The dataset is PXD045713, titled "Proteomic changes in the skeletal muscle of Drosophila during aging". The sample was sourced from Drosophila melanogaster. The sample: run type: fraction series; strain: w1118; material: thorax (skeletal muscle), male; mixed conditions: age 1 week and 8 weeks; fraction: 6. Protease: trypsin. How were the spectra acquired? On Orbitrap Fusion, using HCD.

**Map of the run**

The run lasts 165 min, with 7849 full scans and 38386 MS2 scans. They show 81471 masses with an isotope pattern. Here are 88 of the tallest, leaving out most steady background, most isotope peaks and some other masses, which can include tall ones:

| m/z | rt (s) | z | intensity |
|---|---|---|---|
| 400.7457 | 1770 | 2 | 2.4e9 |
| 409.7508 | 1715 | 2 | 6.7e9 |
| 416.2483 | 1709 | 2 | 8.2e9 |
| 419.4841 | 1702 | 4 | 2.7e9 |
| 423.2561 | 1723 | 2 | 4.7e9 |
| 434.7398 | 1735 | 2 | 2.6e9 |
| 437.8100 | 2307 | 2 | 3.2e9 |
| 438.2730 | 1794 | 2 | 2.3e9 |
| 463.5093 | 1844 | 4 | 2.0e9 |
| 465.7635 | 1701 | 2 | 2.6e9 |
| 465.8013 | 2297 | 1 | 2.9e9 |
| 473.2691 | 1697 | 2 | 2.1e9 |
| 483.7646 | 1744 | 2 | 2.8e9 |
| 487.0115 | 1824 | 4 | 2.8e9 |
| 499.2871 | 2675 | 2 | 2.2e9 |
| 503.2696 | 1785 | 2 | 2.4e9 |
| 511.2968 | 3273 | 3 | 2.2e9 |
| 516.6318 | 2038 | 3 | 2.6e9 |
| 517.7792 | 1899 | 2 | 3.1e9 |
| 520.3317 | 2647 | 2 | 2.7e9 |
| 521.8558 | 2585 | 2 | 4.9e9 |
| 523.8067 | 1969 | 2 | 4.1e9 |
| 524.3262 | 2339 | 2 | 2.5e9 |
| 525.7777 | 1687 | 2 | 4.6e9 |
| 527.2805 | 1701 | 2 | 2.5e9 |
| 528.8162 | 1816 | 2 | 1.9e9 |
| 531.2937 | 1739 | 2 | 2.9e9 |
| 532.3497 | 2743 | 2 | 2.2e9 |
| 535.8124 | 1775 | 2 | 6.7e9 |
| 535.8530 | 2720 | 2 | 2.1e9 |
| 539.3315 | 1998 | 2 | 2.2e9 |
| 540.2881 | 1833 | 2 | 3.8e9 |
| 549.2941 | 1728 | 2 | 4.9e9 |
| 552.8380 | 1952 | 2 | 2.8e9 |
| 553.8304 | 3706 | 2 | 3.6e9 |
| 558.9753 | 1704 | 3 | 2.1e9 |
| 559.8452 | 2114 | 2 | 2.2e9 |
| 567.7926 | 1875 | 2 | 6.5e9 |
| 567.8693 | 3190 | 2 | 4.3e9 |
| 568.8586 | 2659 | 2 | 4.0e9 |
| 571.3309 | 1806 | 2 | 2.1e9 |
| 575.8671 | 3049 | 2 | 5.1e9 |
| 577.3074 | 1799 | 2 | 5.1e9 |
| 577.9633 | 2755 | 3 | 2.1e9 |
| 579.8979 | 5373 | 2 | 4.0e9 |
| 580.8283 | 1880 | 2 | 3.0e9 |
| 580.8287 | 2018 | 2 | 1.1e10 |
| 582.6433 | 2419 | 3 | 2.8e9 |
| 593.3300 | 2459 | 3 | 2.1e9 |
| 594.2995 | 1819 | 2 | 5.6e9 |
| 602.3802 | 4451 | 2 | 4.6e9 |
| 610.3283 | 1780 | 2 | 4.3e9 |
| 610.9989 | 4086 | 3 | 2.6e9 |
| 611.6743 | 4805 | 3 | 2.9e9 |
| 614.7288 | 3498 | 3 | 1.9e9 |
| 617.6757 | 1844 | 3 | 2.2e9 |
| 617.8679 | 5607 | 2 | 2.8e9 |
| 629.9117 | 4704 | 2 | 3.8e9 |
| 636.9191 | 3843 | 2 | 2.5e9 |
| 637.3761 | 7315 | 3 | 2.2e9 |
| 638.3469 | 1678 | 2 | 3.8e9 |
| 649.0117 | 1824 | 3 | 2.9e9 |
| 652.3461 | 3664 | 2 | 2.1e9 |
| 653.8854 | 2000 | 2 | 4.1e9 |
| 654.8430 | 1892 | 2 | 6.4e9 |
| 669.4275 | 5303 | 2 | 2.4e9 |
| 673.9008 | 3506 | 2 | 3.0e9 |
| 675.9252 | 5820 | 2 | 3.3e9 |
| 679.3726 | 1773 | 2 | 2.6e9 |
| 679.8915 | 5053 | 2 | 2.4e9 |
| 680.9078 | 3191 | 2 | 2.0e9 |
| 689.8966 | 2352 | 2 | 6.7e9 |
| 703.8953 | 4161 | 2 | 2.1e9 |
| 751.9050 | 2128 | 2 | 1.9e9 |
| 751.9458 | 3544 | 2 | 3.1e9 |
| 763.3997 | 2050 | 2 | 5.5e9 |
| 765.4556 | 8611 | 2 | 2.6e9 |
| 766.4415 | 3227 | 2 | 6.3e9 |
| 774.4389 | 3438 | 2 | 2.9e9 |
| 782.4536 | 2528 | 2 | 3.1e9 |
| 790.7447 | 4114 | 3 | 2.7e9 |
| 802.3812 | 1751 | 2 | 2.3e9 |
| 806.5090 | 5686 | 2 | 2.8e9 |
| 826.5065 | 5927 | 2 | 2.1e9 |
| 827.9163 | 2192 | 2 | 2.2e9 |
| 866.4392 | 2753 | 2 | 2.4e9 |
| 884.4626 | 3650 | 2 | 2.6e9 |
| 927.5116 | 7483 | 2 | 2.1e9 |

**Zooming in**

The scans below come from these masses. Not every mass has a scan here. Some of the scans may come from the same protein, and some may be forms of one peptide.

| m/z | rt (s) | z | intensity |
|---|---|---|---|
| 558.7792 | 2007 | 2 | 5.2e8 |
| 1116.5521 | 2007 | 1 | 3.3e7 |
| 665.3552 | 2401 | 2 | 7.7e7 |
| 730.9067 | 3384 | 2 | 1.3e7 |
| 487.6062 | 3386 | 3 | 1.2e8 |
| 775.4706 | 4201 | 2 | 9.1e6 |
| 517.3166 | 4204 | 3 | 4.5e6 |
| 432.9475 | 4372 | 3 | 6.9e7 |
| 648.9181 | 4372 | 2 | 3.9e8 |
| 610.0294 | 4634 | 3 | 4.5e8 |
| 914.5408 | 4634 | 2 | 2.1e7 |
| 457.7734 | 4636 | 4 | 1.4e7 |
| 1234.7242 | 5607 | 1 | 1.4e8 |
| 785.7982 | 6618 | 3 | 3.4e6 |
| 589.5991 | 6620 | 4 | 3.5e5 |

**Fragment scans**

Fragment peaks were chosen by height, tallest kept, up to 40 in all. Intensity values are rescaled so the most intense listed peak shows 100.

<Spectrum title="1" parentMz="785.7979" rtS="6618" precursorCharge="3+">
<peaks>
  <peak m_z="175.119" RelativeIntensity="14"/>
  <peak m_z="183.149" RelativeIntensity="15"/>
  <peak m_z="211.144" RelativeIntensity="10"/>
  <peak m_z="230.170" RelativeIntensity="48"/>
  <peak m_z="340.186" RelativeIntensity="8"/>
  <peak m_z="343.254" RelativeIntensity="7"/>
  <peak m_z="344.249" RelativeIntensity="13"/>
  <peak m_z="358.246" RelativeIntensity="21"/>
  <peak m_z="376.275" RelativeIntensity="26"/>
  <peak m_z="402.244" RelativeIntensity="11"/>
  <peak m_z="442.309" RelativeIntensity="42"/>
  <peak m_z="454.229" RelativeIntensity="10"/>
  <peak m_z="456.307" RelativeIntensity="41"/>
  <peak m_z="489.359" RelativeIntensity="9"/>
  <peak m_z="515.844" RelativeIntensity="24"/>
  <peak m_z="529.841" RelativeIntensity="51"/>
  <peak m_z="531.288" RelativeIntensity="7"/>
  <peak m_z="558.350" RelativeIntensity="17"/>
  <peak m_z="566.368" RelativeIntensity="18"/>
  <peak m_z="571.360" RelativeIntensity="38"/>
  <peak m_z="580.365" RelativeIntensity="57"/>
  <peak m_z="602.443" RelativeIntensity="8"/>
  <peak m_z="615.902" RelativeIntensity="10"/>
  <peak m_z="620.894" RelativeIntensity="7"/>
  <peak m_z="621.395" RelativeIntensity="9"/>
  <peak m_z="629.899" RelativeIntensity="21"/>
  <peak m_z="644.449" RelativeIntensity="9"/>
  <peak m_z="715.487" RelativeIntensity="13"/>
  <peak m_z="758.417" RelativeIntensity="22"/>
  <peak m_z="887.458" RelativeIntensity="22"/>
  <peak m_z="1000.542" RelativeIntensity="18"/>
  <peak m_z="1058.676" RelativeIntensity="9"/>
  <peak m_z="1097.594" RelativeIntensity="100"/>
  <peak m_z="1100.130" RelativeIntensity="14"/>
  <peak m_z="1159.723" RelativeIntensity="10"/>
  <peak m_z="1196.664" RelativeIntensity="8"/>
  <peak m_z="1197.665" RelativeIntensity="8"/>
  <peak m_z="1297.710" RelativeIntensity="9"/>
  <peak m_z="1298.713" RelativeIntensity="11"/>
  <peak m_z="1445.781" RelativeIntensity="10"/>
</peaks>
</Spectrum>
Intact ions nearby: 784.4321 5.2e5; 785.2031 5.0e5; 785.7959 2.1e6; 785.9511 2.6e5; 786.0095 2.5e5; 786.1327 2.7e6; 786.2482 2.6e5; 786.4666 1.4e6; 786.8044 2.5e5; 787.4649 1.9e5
Peptide: [+229.1629]-GK[+229.1629]APVFTVPLENIENLR, probability 99%
Marked peaks:
y1 175.12
internal PL-CO 183.15
internal PL 211.14
whole tag 230.17
internal PLE 340.19
b3 2+ 358.25
y3 402.24
internal PLEN 454.23
b5 2+ 456.31
b6 2+ 529.84
y4 531.29
b7-H2O 2+ 571.36
b7 2+ 580.37
b8-H2O 2+ 620.89
b8-H2O 2+ iso1 621.40
b8 2+ 629.90
b2 644.45
b3 715.49
y6 758.42
y7 887.46
y8 1000.54
b6 1058.68
y9 1097.59
b7 1159.72
y10 1196.66
y10 iso1 1197.67
y11 1297.71
y11 iso1 1298.71

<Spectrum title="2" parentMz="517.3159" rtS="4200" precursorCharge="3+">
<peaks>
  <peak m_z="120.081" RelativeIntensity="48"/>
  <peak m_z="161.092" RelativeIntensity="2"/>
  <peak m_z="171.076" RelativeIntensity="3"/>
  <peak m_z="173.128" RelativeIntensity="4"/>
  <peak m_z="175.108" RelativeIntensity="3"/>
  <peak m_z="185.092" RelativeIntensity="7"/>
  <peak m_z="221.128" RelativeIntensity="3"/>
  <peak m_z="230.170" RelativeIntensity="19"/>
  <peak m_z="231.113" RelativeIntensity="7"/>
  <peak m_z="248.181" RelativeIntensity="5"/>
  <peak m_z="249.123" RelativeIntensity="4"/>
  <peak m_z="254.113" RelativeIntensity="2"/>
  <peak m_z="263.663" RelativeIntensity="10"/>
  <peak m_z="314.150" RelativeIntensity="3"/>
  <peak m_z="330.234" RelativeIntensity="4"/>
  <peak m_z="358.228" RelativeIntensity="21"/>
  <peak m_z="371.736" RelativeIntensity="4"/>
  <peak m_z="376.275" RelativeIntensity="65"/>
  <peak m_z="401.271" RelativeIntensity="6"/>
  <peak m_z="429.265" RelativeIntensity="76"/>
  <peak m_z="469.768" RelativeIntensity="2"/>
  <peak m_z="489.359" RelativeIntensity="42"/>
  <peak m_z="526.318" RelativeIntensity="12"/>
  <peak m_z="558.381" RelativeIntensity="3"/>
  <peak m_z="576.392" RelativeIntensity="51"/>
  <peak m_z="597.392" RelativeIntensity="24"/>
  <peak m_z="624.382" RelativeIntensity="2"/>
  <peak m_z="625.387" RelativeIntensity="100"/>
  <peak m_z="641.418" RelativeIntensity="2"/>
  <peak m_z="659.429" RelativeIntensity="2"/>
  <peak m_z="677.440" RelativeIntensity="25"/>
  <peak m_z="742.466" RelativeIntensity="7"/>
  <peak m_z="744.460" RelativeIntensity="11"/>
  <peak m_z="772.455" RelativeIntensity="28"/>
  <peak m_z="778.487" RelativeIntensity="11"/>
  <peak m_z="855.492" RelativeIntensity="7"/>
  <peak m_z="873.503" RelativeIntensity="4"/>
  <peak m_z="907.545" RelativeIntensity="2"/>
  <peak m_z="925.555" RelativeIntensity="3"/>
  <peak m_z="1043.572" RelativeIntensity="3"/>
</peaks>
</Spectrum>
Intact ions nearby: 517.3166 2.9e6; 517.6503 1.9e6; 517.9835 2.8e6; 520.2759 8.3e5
Peptide: [+229.1629]-QAPVFTTSLK[+229.1629], probability 99%
Marked peaks:
imm. F 120.08
internal FT-CO 221.13
whole tag 230.17
internal FT-H2O 231.11
internal FT 249.12
a1 330.23
b1 358.23
y1 376.28
a2 401.27
b2 429.27
y2 489.36
b3 526.32
y3-H2O 558.38
y3 576.39
a4 597.39
b4 625.39
y4-H2O 659.43
y4 677.44
a5 744.46
b5 772.46
y5 778.49
b6-H2O 855.49
b6 873.50
y6-H2O 907.55
y6 925.56
b8-H2O 1043.57

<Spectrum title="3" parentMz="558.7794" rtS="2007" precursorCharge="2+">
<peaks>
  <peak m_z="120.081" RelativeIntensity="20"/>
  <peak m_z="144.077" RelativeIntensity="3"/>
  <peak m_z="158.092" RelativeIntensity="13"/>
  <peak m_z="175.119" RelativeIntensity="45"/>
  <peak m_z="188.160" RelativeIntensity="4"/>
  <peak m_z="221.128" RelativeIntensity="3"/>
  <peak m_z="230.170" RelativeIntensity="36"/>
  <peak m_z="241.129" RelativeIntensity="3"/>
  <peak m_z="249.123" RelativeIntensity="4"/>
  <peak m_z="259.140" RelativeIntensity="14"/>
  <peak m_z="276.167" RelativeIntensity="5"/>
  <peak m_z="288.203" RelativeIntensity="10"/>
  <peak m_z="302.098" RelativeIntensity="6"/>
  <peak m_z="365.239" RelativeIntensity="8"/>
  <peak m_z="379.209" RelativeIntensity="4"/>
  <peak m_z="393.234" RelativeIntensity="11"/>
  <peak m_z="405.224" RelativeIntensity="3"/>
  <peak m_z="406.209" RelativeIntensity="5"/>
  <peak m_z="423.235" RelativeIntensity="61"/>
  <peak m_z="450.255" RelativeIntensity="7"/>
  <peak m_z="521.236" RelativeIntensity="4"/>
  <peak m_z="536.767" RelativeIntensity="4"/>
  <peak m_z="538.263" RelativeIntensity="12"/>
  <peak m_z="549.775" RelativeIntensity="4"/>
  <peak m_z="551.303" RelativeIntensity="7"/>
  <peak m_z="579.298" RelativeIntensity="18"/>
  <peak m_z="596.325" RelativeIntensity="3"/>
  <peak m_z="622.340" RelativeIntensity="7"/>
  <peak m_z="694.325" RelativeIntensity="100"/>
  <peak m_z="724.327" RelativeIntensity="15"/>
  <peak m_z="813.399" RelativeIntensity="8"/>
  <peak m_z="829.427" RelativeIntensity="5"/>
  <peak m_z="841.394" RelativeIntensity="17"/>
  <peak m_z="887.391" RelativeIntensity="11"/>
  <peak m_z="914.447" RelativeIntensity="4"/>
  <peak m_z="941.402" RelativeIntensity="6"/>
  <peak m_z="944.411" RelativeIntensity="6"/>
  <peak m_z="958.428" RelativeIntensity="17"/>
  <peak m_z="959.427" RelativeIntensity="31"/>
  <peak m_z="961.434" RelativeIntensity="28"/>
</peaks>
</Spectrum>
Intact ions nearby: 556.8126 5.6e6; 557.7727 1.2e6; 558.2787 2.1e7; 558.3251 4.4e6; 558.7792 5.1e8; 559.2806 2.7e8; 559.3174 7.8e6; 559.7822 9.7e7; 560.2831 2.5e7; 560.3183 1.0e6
Peptide: [+229.1629]-YGEDFTR, probability 99%
Marked peaks:
imm. F 120.08
y1-NH3 158.09
y1 175.12
internal FT-CO 221.13
whole tag 230.17
internal FT 249.12
y2-NH3 259.14
y2 276.17
internal GED 302.10
a1 365.24
b1 393.23
y3-H2O 405.22
y3-NH3 406.21
y3 423.24
b2 450.26
y4-NH3 521.24
y4 538.26
parent-H2O 2+ 549.78
a3 551.30
b3 579.30
b4 694.33
y6 724.33
a5 813.40
b5 841.39

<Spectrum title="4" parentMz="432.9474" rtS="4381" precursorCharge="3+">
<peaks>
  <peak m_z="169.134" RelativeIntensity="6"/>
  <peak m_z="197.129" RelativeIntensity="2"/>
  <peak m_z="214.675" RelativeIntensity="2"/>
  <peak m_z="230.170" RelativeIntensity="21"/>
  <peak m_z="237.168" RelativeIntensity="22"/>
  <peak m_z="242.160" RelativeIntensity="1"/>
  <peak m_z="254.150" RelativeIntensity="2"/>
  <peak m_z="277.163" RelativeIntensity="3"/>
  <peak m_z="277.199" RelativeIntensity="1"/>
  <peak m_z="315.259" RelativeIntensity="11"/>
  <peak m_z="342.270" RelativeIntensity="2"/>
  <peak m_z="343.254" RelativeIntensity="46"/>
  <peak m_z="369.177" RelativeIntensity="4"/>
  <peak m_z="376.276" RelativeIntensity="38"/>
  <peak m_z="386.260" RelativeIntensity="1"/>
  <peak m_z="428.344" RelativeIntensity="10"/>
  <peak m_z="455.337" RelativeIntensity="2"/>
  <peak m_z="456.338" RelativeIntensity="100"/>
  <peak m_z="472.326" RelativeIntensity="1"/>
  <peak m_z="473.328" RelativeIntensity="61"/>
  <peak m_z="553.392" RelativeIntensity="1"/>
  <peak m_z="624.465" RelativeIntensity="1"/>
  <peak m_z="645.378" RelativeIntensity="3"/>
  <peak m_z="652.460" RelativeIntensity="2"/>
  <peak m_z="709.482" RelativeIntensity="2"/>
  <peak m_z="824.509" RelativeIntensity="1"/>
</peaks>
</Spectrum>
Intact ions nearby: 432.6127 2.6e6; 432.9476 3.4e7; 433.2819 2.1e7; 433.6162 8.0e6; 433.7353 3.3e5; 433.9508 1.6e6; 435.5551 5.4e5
Peptide: [+229.1629]-LIPVGDPK[+229.1629], probability 99%
Marked peaks:
internal PV-CO 169.13
internal PV 197.13
whole tag 230.17
y2 2+ 237.17
internal PVG 254.15
a1 315.26
b1 343.25
internal PVGD 369.18
y1 376.28
a2 428.34
b2 456.34
y2 473.33
b3 553.39
a4 624.47
y4 645.38
b4 652.46
b5 709.48
b6 824.51

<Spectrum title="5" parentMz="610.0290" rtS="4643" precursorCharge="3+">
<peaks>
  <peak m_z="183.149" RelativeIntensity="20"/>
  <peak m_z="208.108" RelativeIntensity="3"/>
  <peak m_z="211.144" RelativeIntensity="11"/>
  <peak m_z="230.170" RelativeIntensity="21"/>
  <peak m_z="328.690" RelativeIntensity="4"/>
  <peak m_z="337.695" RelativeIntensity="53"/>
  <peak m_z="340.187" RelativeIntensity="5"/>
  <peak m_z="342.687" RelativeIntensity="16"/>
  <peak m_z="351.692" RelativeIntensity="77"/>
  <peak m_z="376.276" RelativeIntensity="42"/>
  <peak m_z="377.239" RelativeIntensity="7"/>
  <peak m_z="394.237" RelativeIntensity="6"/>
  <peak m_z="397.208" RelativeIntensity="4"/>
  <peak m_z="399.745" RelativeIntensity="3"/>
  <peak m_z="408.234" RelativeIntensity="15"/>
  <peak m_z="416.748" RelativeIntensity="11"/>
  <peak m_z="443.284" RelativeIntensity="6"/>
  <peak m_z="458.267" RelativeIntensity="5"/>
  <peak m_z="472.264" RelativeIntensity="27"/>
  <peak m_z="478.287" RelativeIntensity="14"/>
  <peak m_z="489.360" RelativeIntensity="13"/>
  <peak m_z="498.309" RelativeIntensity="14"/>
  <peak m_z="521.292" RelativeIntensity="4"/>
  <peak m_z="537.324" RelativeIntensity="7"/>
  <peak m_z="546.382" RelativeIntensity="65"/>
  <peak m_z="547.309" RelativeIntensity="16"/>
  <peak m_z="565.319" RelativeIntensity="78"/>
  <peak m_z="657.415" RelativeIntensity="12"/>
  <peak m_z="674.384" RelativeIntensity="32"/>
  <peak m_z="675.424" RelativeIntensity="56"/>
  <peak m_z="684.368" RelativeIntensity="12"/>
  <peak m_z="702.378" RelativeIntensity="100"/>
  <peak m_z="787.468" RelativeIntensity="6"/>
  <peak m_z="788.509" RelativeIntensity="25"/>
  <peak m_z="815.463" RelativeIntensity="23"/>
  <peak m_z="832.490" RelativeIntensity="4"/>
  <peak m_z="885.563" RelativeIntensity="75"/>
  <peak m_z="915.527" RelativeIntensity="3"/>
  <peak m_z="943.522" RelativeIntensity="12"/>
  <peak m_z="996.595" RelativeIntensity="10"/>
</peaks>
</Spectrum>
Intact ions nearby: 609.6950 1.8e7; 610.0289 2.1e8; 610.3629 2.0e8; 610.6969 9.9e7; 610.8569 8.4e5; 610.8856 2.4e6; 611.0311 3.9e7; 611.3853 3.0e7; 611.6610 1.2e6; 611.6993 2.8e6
Peptide: [+229.1629]-FTSHIQPLEGLK[+229.1629], probability 99%
Marked peaks:
internal PL-CO 183.15
internal PL 211.14
whole tag 230.17
internal PLE 340.19
b4-H2O 2+ 342.69
b4 2+ 351.69
y1 376.28
b1 377.24
internal PLEG 397.21
b5 2+ 408.23
y6 2+ 443.28
b6 2+ 472.26
b2 478.29
y2 489.36
y7-H2O 2+ 498.31
a3 537.32
y3 546.38
b3-H2O 547.31
b3 565.32
y4-H2O 657.42
a4 674.38
y4 675.42
b4-H2O 684.37
b4 702.38
a5 787.47
y5 788.51
b5 815.46
y6 885.56
a6 915.53
b6 943.52
y7-NH3 996.60

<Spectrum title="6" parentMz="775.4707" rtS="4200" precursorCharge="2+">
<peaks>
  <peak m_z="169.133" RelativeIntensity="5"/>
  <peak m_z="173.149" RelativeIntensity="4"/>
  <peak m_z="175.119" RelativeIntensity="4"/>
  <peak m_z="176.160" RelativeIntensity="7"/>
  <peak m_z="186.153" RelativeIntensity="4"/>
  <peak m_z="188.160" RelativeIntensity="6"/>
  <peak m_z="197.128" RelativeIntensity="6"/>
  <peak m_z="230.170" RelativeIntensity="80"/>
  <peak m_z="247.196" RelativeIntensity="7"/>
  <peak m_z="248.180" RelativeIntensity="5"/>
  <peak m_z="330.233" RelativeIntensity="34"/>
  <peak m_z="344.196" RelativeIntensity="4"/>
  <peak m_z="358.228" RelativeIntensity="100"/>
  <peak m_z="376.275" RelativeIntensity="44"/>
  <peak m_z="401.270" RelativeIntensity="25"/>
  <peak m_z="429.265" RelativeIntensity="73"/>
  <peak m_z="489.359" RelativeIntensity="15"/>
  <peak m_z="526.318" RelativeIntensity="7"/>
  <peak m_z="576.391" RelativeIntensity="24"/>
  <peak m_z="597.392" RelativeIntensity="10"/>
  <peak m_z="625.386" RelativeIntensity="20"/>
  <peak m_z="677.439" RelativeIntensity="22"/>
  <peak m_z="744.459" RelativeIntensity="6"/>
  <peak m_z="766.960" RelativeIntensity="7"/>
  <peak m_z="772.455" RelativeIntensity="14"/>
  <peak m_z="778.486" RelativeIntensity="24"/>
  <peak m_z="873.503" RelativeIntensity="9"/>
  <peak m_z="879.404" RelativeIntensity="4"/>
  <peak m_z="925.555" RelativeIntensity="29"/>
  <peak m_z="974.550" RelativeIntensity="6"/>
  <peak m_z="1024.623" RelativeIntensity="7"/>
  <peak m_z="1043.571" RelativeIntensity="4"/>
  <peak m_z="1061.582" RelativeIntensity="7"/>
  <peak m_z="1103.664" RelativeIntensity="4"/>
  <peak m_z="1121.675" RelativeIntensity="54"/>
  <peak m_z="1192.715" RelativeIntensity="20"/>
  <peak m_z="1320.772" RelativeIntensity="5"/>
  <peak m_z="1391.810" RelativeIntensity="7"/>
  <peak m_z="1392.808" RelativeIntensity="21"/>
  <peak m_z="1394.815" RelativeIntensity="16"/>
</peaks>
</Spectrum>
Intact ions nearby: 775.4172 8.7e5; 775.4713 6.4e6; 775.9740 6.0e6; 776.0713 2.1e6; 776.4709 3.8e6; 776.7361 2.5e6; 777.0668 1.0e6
The same neutral mass as scan 2, in a different charge state and at about the same time. The peaks in common include scan 2's b5, b6, y1, y2, y3, y4, y5 and y6.
Peptide: [+229.1629]-QAPVFTTSLK[+229.1629], probability 99%
Marked peaks:
internal PV-CO 169.13
internal PV 197.13
whole tag 230.17
a1 330.23
internal PVF 344.20
b1 358.23
y1 376.28
a2 401.27
b2 429.27
y2 489.36
b3 526.32
y3 576.39
a4 597.39
b4 625.39
y4 677.44
a5 744.46
parent-NH3 2+ 766.96
b5 772.46
y5 778.49
b6 873.50
y6 925.56
b7 974.55
y7 1024.62
b8-H2O 1043.57
b8 1061.58
y8-H2O 1103.66
y8 1121.68
y9 1192.72

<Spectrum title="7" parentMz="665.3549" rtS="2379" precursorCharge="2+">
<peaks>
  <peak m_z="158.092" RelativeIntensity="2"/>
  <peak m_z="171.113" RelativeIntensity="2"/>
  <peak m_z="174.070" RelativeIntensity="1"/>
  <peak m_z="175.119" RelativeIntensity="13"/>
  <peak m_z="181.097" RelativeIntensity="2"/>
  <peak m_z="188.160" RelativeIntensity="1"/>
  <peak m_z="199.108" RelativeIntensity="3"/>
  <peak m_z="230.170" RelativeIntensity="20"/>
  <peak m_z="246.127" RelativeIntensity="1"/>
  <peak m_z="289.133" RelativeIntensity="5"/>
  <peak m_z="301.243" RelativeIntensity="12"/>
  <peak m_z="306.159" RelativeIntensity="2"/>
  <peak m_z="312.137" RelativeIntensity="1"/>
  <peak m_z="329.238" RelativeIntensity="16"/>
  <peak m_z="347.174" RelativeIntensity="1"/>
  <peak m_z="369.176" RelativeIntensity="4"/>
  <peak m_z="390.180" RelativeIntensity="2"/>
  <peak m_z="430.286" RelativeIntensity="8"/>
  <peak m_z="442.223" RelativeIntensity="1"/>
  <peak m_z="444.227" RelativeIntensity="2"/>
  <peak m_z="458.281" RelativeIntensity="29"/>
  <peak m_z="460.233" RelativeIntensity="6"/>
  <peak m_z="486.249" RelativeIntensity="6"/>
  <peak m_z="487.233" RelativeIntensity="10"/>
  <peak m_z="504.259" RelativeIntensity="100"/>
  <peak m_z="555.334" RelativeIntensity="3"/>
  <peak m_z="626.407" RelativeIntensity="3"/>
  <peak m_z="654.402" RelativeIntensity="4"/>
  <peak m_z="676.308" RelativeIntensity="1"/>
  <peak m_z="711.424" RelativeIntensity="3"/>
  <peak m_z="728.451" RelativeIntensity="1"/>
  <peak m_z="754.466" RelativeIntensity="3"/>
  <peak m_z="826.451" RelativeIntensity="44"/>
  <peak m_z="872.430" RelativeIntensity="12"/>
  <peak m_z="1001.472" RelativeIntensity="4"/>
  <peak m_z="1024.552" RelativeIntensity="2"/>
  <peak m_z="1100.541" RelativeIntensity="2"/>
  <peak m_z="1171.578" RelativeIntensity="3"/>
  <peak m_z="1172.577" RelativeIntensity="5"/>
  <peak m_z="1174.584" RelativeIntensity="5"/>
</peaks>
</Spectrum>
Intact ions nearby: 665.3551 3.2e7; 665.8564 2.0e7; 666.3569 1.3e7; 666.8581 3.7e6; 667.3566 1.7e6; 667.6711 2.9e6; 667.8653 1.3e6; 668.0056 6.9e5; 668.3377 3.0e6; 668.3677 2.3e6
Peptide: [+229.1629]-VEPVGDPTMR, probability 99%
Marked peaks:
y1-NH3 158.09
internal PT-CO 171.11
y1 175.12
internal PT-H2O 181.10
internal PT 199.11
whole tag 230.17
y2-NH3 289.13
a1 301.24
y2 306.16
b1 329.24
internal PVGD 369.18
y3-NH3 390.18
a2 430.29
b2 458.28
y4-H2O 486.25
y4-NH3 487.23
y4 504.26
b3 555.33
a4 626.41
b4 654.40
y6 676.31
b5 711.42
b6 826.45
y8 872.43
y9 1001.47
b8 1024.55

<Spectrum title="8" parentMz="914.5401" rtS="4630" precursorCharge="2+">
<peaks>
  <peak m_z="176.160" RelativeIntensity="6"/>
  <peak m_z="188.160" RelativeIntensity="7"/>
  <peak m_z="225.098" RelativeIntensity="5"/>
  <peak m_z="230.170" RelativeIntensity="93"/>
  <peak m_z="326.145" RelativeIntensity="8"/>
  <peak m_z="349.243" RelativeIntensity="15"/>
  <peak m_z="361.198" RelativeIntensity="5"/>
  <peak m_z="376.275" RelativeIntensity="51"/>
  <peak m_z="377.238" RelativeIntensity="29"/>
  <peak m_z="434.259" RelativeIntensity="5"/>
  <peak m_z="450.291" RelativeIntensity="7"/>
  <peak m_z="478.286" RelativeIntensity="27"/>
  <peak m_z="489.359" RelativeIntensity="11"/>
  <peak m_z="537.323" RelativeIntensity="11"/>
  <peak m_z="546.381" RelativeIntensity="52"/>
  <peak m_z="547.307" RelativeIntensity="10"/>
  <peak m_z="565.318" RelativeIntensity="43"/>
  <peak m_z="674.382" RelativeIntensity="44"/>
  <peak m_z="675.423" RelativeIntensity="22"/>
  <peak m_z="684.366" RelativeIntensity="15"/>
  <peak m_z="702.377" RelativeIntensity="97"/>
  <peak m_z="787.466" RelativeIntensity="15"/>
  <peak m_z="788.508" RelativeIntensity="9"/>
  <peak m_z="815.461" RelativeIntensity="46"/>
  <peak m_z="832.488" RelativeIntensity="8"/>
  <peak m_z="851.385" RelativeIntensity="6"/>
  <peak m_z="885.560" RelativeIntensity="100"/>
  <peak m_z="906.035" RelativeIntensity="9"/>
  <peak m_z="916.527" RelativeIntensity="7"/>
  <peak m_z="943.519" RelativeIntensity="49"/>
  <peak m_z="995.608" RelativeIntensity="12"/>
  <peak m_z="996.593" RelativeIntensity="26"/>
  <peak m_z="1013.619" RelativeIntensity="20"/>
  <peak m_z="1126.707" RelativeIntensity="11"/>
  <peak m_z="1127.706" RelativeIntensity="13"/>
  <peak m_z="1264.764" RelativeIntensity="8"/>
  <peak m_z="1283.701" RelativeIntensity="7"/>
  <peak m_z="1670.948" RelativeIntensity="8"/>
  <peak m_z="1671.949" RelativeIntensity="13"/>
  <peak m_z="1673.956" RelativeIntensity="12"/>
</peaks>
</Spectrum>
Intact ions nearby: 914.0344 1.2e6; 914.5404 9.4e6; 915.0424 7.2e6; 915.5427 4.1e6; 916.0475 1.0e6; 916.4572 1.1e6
The same neutral mass as scan 5, at another charge and at about the same time. Shared peaks include that scan's b5, b6, y1, y2, y3, y4, y5 and y6.
Peptide: [+229.1629]-FTSHIQPLEGLK[+229.1629], probability 99%
Marked peaks:
internal SH 225.10
whole tag 230.17
internal TSH 326.15
a1 349.24
y1 376.28
b1 377.24
a2 450.29
b2 478.29
y2 489.36
a3 537.32
y3 546.38
b3-H2O 547.31
b3 565.32
a4 674.38
y4 675.42
b4-H2O 684.37
b4 702.38
a5 787.47
y5 788.51
b5 815.46
y6 885.56
b6 943.52
y7-H2O 995.61
y7-NH3 996.59
y7 1013.62
y8 1126.71
y8 iso1 1127.71

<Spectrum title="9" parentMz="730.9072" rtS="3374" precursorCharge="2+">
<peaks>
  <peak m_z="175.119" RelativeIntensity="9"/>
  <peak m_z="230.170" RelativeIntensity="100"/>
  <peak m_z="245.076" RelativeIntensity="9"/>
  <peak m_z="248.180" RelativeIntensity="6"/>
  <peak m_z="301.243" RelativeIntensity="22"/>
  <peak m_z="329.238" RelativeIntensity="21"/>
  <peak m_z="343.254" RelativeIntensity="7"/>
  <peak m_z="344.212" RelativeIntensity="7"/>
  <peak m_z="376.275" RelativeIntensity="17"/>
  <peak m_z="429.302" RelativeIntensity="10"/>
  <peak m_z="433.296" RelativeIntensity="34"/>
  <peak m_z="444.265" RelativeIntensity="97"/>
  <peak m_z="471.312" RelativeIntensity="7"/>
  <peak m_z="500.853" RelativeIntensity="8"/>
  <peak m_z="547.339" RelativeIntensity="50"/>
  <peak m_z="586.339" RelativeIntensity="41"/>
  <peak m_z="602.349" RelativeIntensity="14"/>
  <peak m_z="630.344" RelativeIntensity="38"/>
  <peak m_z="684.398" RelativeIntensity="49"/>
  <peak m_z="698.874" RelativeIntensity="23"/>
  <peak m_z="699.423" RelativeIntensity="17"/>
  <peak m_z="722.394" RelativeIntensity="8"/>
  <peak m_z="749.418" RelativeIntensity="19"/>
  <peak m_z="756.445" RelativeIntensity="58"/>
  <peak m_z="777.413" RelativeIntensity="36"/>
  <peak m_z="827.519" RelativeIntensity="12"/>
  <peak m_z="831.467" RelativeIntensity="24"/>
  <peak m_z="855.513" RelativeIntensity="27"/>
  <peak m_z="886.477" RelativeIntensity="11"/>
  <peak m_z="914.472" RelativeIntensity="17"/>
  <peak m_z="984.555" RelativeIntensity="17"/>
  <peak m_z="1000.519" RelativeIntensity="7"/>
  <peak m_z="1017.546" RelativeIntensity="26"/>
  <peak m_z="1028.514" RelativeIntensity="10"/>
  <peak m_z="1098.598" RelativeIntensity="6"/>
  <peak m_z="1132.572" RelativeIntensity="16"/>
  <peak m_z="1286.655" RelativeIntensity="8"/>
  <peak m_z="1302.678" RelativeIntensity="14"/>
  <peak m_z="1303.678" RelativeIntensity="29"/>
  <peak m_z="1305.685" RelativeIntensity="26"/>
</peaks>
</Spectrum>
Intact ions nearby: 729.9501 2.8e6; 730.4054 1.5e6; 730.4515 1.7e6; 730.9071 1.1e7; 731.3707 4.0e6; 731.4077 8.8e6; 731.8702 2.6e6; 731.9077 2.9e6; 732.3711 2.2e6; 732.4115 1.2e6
Peptide: [+229.1629]-VDWFHNGK[+229.1629], probability 99%
Marked peaks:
whole tag 230.17
a1 301.24
b1 329.24
y1 376.28
y2 433.30
b2 444.27
y3 547.34
a3 602.35
b3 630.34
y4 684.40
parent-NH3 2+ 722.39
a4 749.42
b4 777.41
y5 831.47
a5 886.48
b5 914.47
y6-NH3 1000.52
y6 1017.55
b6 1028.51
y7 1132.57

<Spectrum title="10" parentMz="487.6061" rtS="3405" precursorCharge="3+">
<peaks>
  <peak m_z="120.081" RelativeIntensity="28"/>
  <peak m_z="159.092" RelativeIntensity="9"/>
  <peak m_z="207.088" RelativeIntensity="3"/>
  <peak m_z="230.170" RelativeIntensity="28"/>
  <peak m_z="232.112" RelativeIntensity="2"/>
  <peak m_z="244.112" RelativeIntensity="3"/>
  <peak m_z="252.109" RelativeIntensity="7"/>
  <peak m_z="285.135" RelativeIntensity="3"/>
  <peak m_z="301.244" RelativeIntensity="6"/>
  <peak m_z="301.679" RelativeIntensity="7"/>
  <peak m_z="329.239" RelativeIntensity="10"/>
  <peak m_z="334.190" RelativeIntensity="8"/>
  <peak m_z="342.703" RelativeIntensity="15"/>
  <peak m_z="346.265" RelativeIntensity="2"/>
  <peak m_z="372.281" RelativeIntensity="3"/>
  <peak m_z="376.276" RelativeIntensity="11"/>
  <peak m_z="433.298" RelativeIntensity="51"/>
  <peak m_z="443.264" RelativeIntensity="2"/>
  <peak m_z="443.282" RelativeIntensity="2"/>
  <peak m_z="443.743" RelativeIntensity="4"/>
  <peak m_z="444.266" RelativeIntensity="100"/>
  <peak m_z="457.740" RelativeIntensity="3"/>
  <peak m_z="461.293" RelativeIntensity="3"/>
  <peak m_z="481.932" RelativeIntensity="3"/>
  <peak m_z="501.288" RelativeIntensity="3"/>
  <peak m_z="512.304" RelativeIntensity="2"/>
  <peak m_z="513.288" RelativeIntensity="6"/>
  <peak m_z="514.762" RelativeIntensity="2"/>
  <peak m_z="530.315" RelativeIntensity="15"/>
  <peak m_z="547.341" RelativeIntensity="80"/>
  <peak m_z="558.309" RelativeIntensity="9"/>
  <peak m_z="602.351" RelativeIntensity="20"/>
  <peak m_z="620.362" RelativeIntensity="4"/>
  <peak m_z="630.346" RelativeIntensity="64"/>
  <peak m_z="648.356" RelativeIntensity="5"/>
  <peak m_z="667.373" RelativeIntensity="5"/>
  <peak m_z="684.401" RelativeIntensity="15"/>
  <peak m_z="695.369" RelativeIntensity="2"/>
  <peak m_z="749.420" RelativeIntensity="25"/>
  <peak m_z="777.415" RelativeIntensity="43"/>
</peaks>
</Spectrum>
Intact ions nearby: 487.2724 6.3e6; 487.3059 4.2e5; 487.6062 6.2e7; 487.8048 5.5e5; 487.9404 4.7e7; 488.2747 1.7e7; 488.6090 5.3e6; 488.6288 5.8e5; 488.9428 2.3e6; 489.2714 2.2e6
The same neutral mass as scan 9, at another charge. The peaks in common include scan 9's b1, b2, b3, b4, y1, y2, y3 and y4.
Peptide: [+229.1629]-VDWFHNGK[+229.1629], probability 99%
Marked peaks:
imm. F 120.08
imm. W 159.09
whole tag 230.17
internal HN 252.11
internal FH 285.14
a1 301.24
b1 329.24
y4-NH3 2+ 334.19
y4 2+ 342.70
y1 376.28
y2 433.30
b2 444.27
b5 2+ 457.74
parent-NH3 3+ 481.93
b6 2+ 514.76
y3-NH3 530.32
y3 547.34
a3 602.35
b3 630.35
y4-NH3 667.37
y4 684.40
a4 749.42
b4 777.42

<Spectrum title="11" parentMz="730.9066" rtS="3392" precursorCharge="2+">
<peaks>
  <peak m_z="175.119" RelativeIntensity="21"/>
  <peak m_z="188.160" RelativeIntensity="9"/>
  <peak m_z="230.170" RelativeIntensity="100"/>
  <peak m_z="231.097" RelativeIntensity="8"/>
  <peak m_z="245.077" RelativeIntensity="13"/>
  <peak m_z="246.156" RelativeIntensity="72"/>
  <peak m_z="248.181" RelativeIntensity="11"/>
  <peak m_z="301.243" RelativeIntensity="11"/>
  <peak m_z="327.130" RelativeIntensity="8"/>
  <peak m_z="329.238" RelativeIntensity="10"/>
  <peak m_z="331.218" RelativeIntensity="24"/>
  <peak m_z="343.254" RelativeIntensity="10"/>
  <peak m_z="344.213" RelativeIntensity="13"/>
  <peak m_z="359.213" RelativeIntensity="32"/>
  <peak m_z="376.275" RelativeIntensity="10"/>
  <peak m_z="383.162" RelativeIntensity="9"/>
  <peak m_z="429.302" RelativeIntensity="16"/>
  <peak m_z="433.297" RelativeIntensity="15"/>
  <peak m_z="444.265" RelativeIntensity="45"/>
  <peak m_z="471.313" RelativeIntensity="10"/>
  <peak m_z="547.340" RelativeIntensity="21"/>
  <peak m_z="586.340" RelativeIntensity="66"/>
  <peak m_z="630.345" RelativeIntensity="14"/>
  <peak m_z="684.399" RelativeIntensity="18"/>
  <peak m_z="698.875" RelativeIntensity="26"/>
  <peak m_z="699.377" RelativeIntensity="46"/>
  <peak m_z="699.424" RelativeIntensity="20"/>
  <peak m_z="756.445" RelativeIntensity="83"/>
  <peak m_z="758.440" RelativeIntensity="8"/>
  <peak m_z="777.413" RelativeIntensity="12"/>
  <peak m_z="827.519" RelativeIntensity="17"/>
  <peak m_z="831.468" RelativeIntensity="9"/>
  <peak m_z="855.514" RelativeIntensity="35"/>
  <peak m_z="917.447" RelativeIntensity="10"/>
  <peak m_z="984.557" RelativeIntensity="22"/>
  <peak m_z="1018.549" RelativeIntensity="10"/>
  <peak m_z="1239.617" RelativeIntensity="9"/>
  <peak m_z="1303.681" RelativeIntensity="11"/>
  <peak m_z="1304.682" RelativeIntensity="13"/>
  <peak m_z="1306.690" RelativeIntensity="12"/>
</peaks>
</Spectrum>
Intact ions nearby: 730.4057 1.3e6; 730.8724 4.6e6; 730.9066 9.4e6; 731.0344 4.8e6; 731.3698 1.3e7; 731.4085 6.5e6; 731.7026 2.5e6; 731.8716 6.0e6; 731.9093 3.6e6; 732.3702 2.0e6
Same precursor as scan 9 and at about the same time. Shared peaks include scan 9's b2, b3, b4, y1, y2, y3, y4 and y5.
Peptide: [+229.1629]-VDWFHNGK[+229.1629], probability 99%
Marked peaks:
whole tag 230.17
a1 301.24
b1 329.24
y1 376.28
y2 433.30
b2 444.27
y3 547.34
b3 630.35
y4 684.40
b4 777.41
y5 831.47

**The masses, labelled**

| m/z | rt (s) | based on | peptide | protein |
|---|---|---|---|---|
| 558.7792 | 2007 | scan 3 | [+229.1629]-YGEDFTR | sls |
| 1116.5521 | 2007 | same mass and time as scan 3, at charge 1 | [+229.1629]-YGEDFTR | sls |
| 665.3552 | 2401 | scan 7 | [+229.1629]-VEPVGDPTMR | sls |
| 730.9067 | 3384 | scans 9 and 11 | [+229.1629]-VDWFHNGK[+229.1629] | sls |
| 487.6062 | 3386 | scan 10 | [+229.1629]-VDWFHNGK[+229.1629] | sls |
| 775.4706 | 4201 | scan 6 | [+229.1629]-QAPVFTTSLK[+229.1629] | sls |
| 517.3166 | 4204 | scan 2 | [+229.1629]-QAPVFTTSLK[+229.1629] | sls |
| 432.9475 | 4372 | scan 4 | [+229.1629]-LIPVGDPK[+229.1629] | sls |
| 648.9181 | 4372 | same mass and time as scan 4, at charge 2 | [+229.1629]-LIPVGDPK[+229.1629] | sls |
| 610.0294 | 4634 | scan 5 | [+229.1629]-FTSHIQPLEGLK[+229.1629] | sls |
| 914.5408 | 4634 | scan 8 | [+229.1629]-FTSHIQPLEGLK[+229.1629] | sls |
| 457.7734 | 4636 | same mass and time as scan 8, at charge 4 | [+229.1629]-FTSHIQPLEGLK[+229.1629] | sls |
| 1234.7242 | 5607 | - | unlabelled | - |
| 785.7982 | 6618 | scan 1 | [+229.1629]-GK[+229.1629]APVFTVPLENIENLR | sls |
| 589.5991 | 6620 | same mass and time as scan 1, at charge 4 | [+229.1629]-GK[+229.1629]APVFTVPLENIENLR | sls |

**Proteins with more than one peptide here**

- Scans 1, 2, 3, 4, 5, 6, 7, 8, 9, 10 and 11: 7 peptides of Titin (sls, Q9I7U4). These scans cover residues 1556-1565, 1714-1721, 3132-3143, 3211-3217, 3398-3414, 3572-3579 and 3700-3709 of its 18141 residues.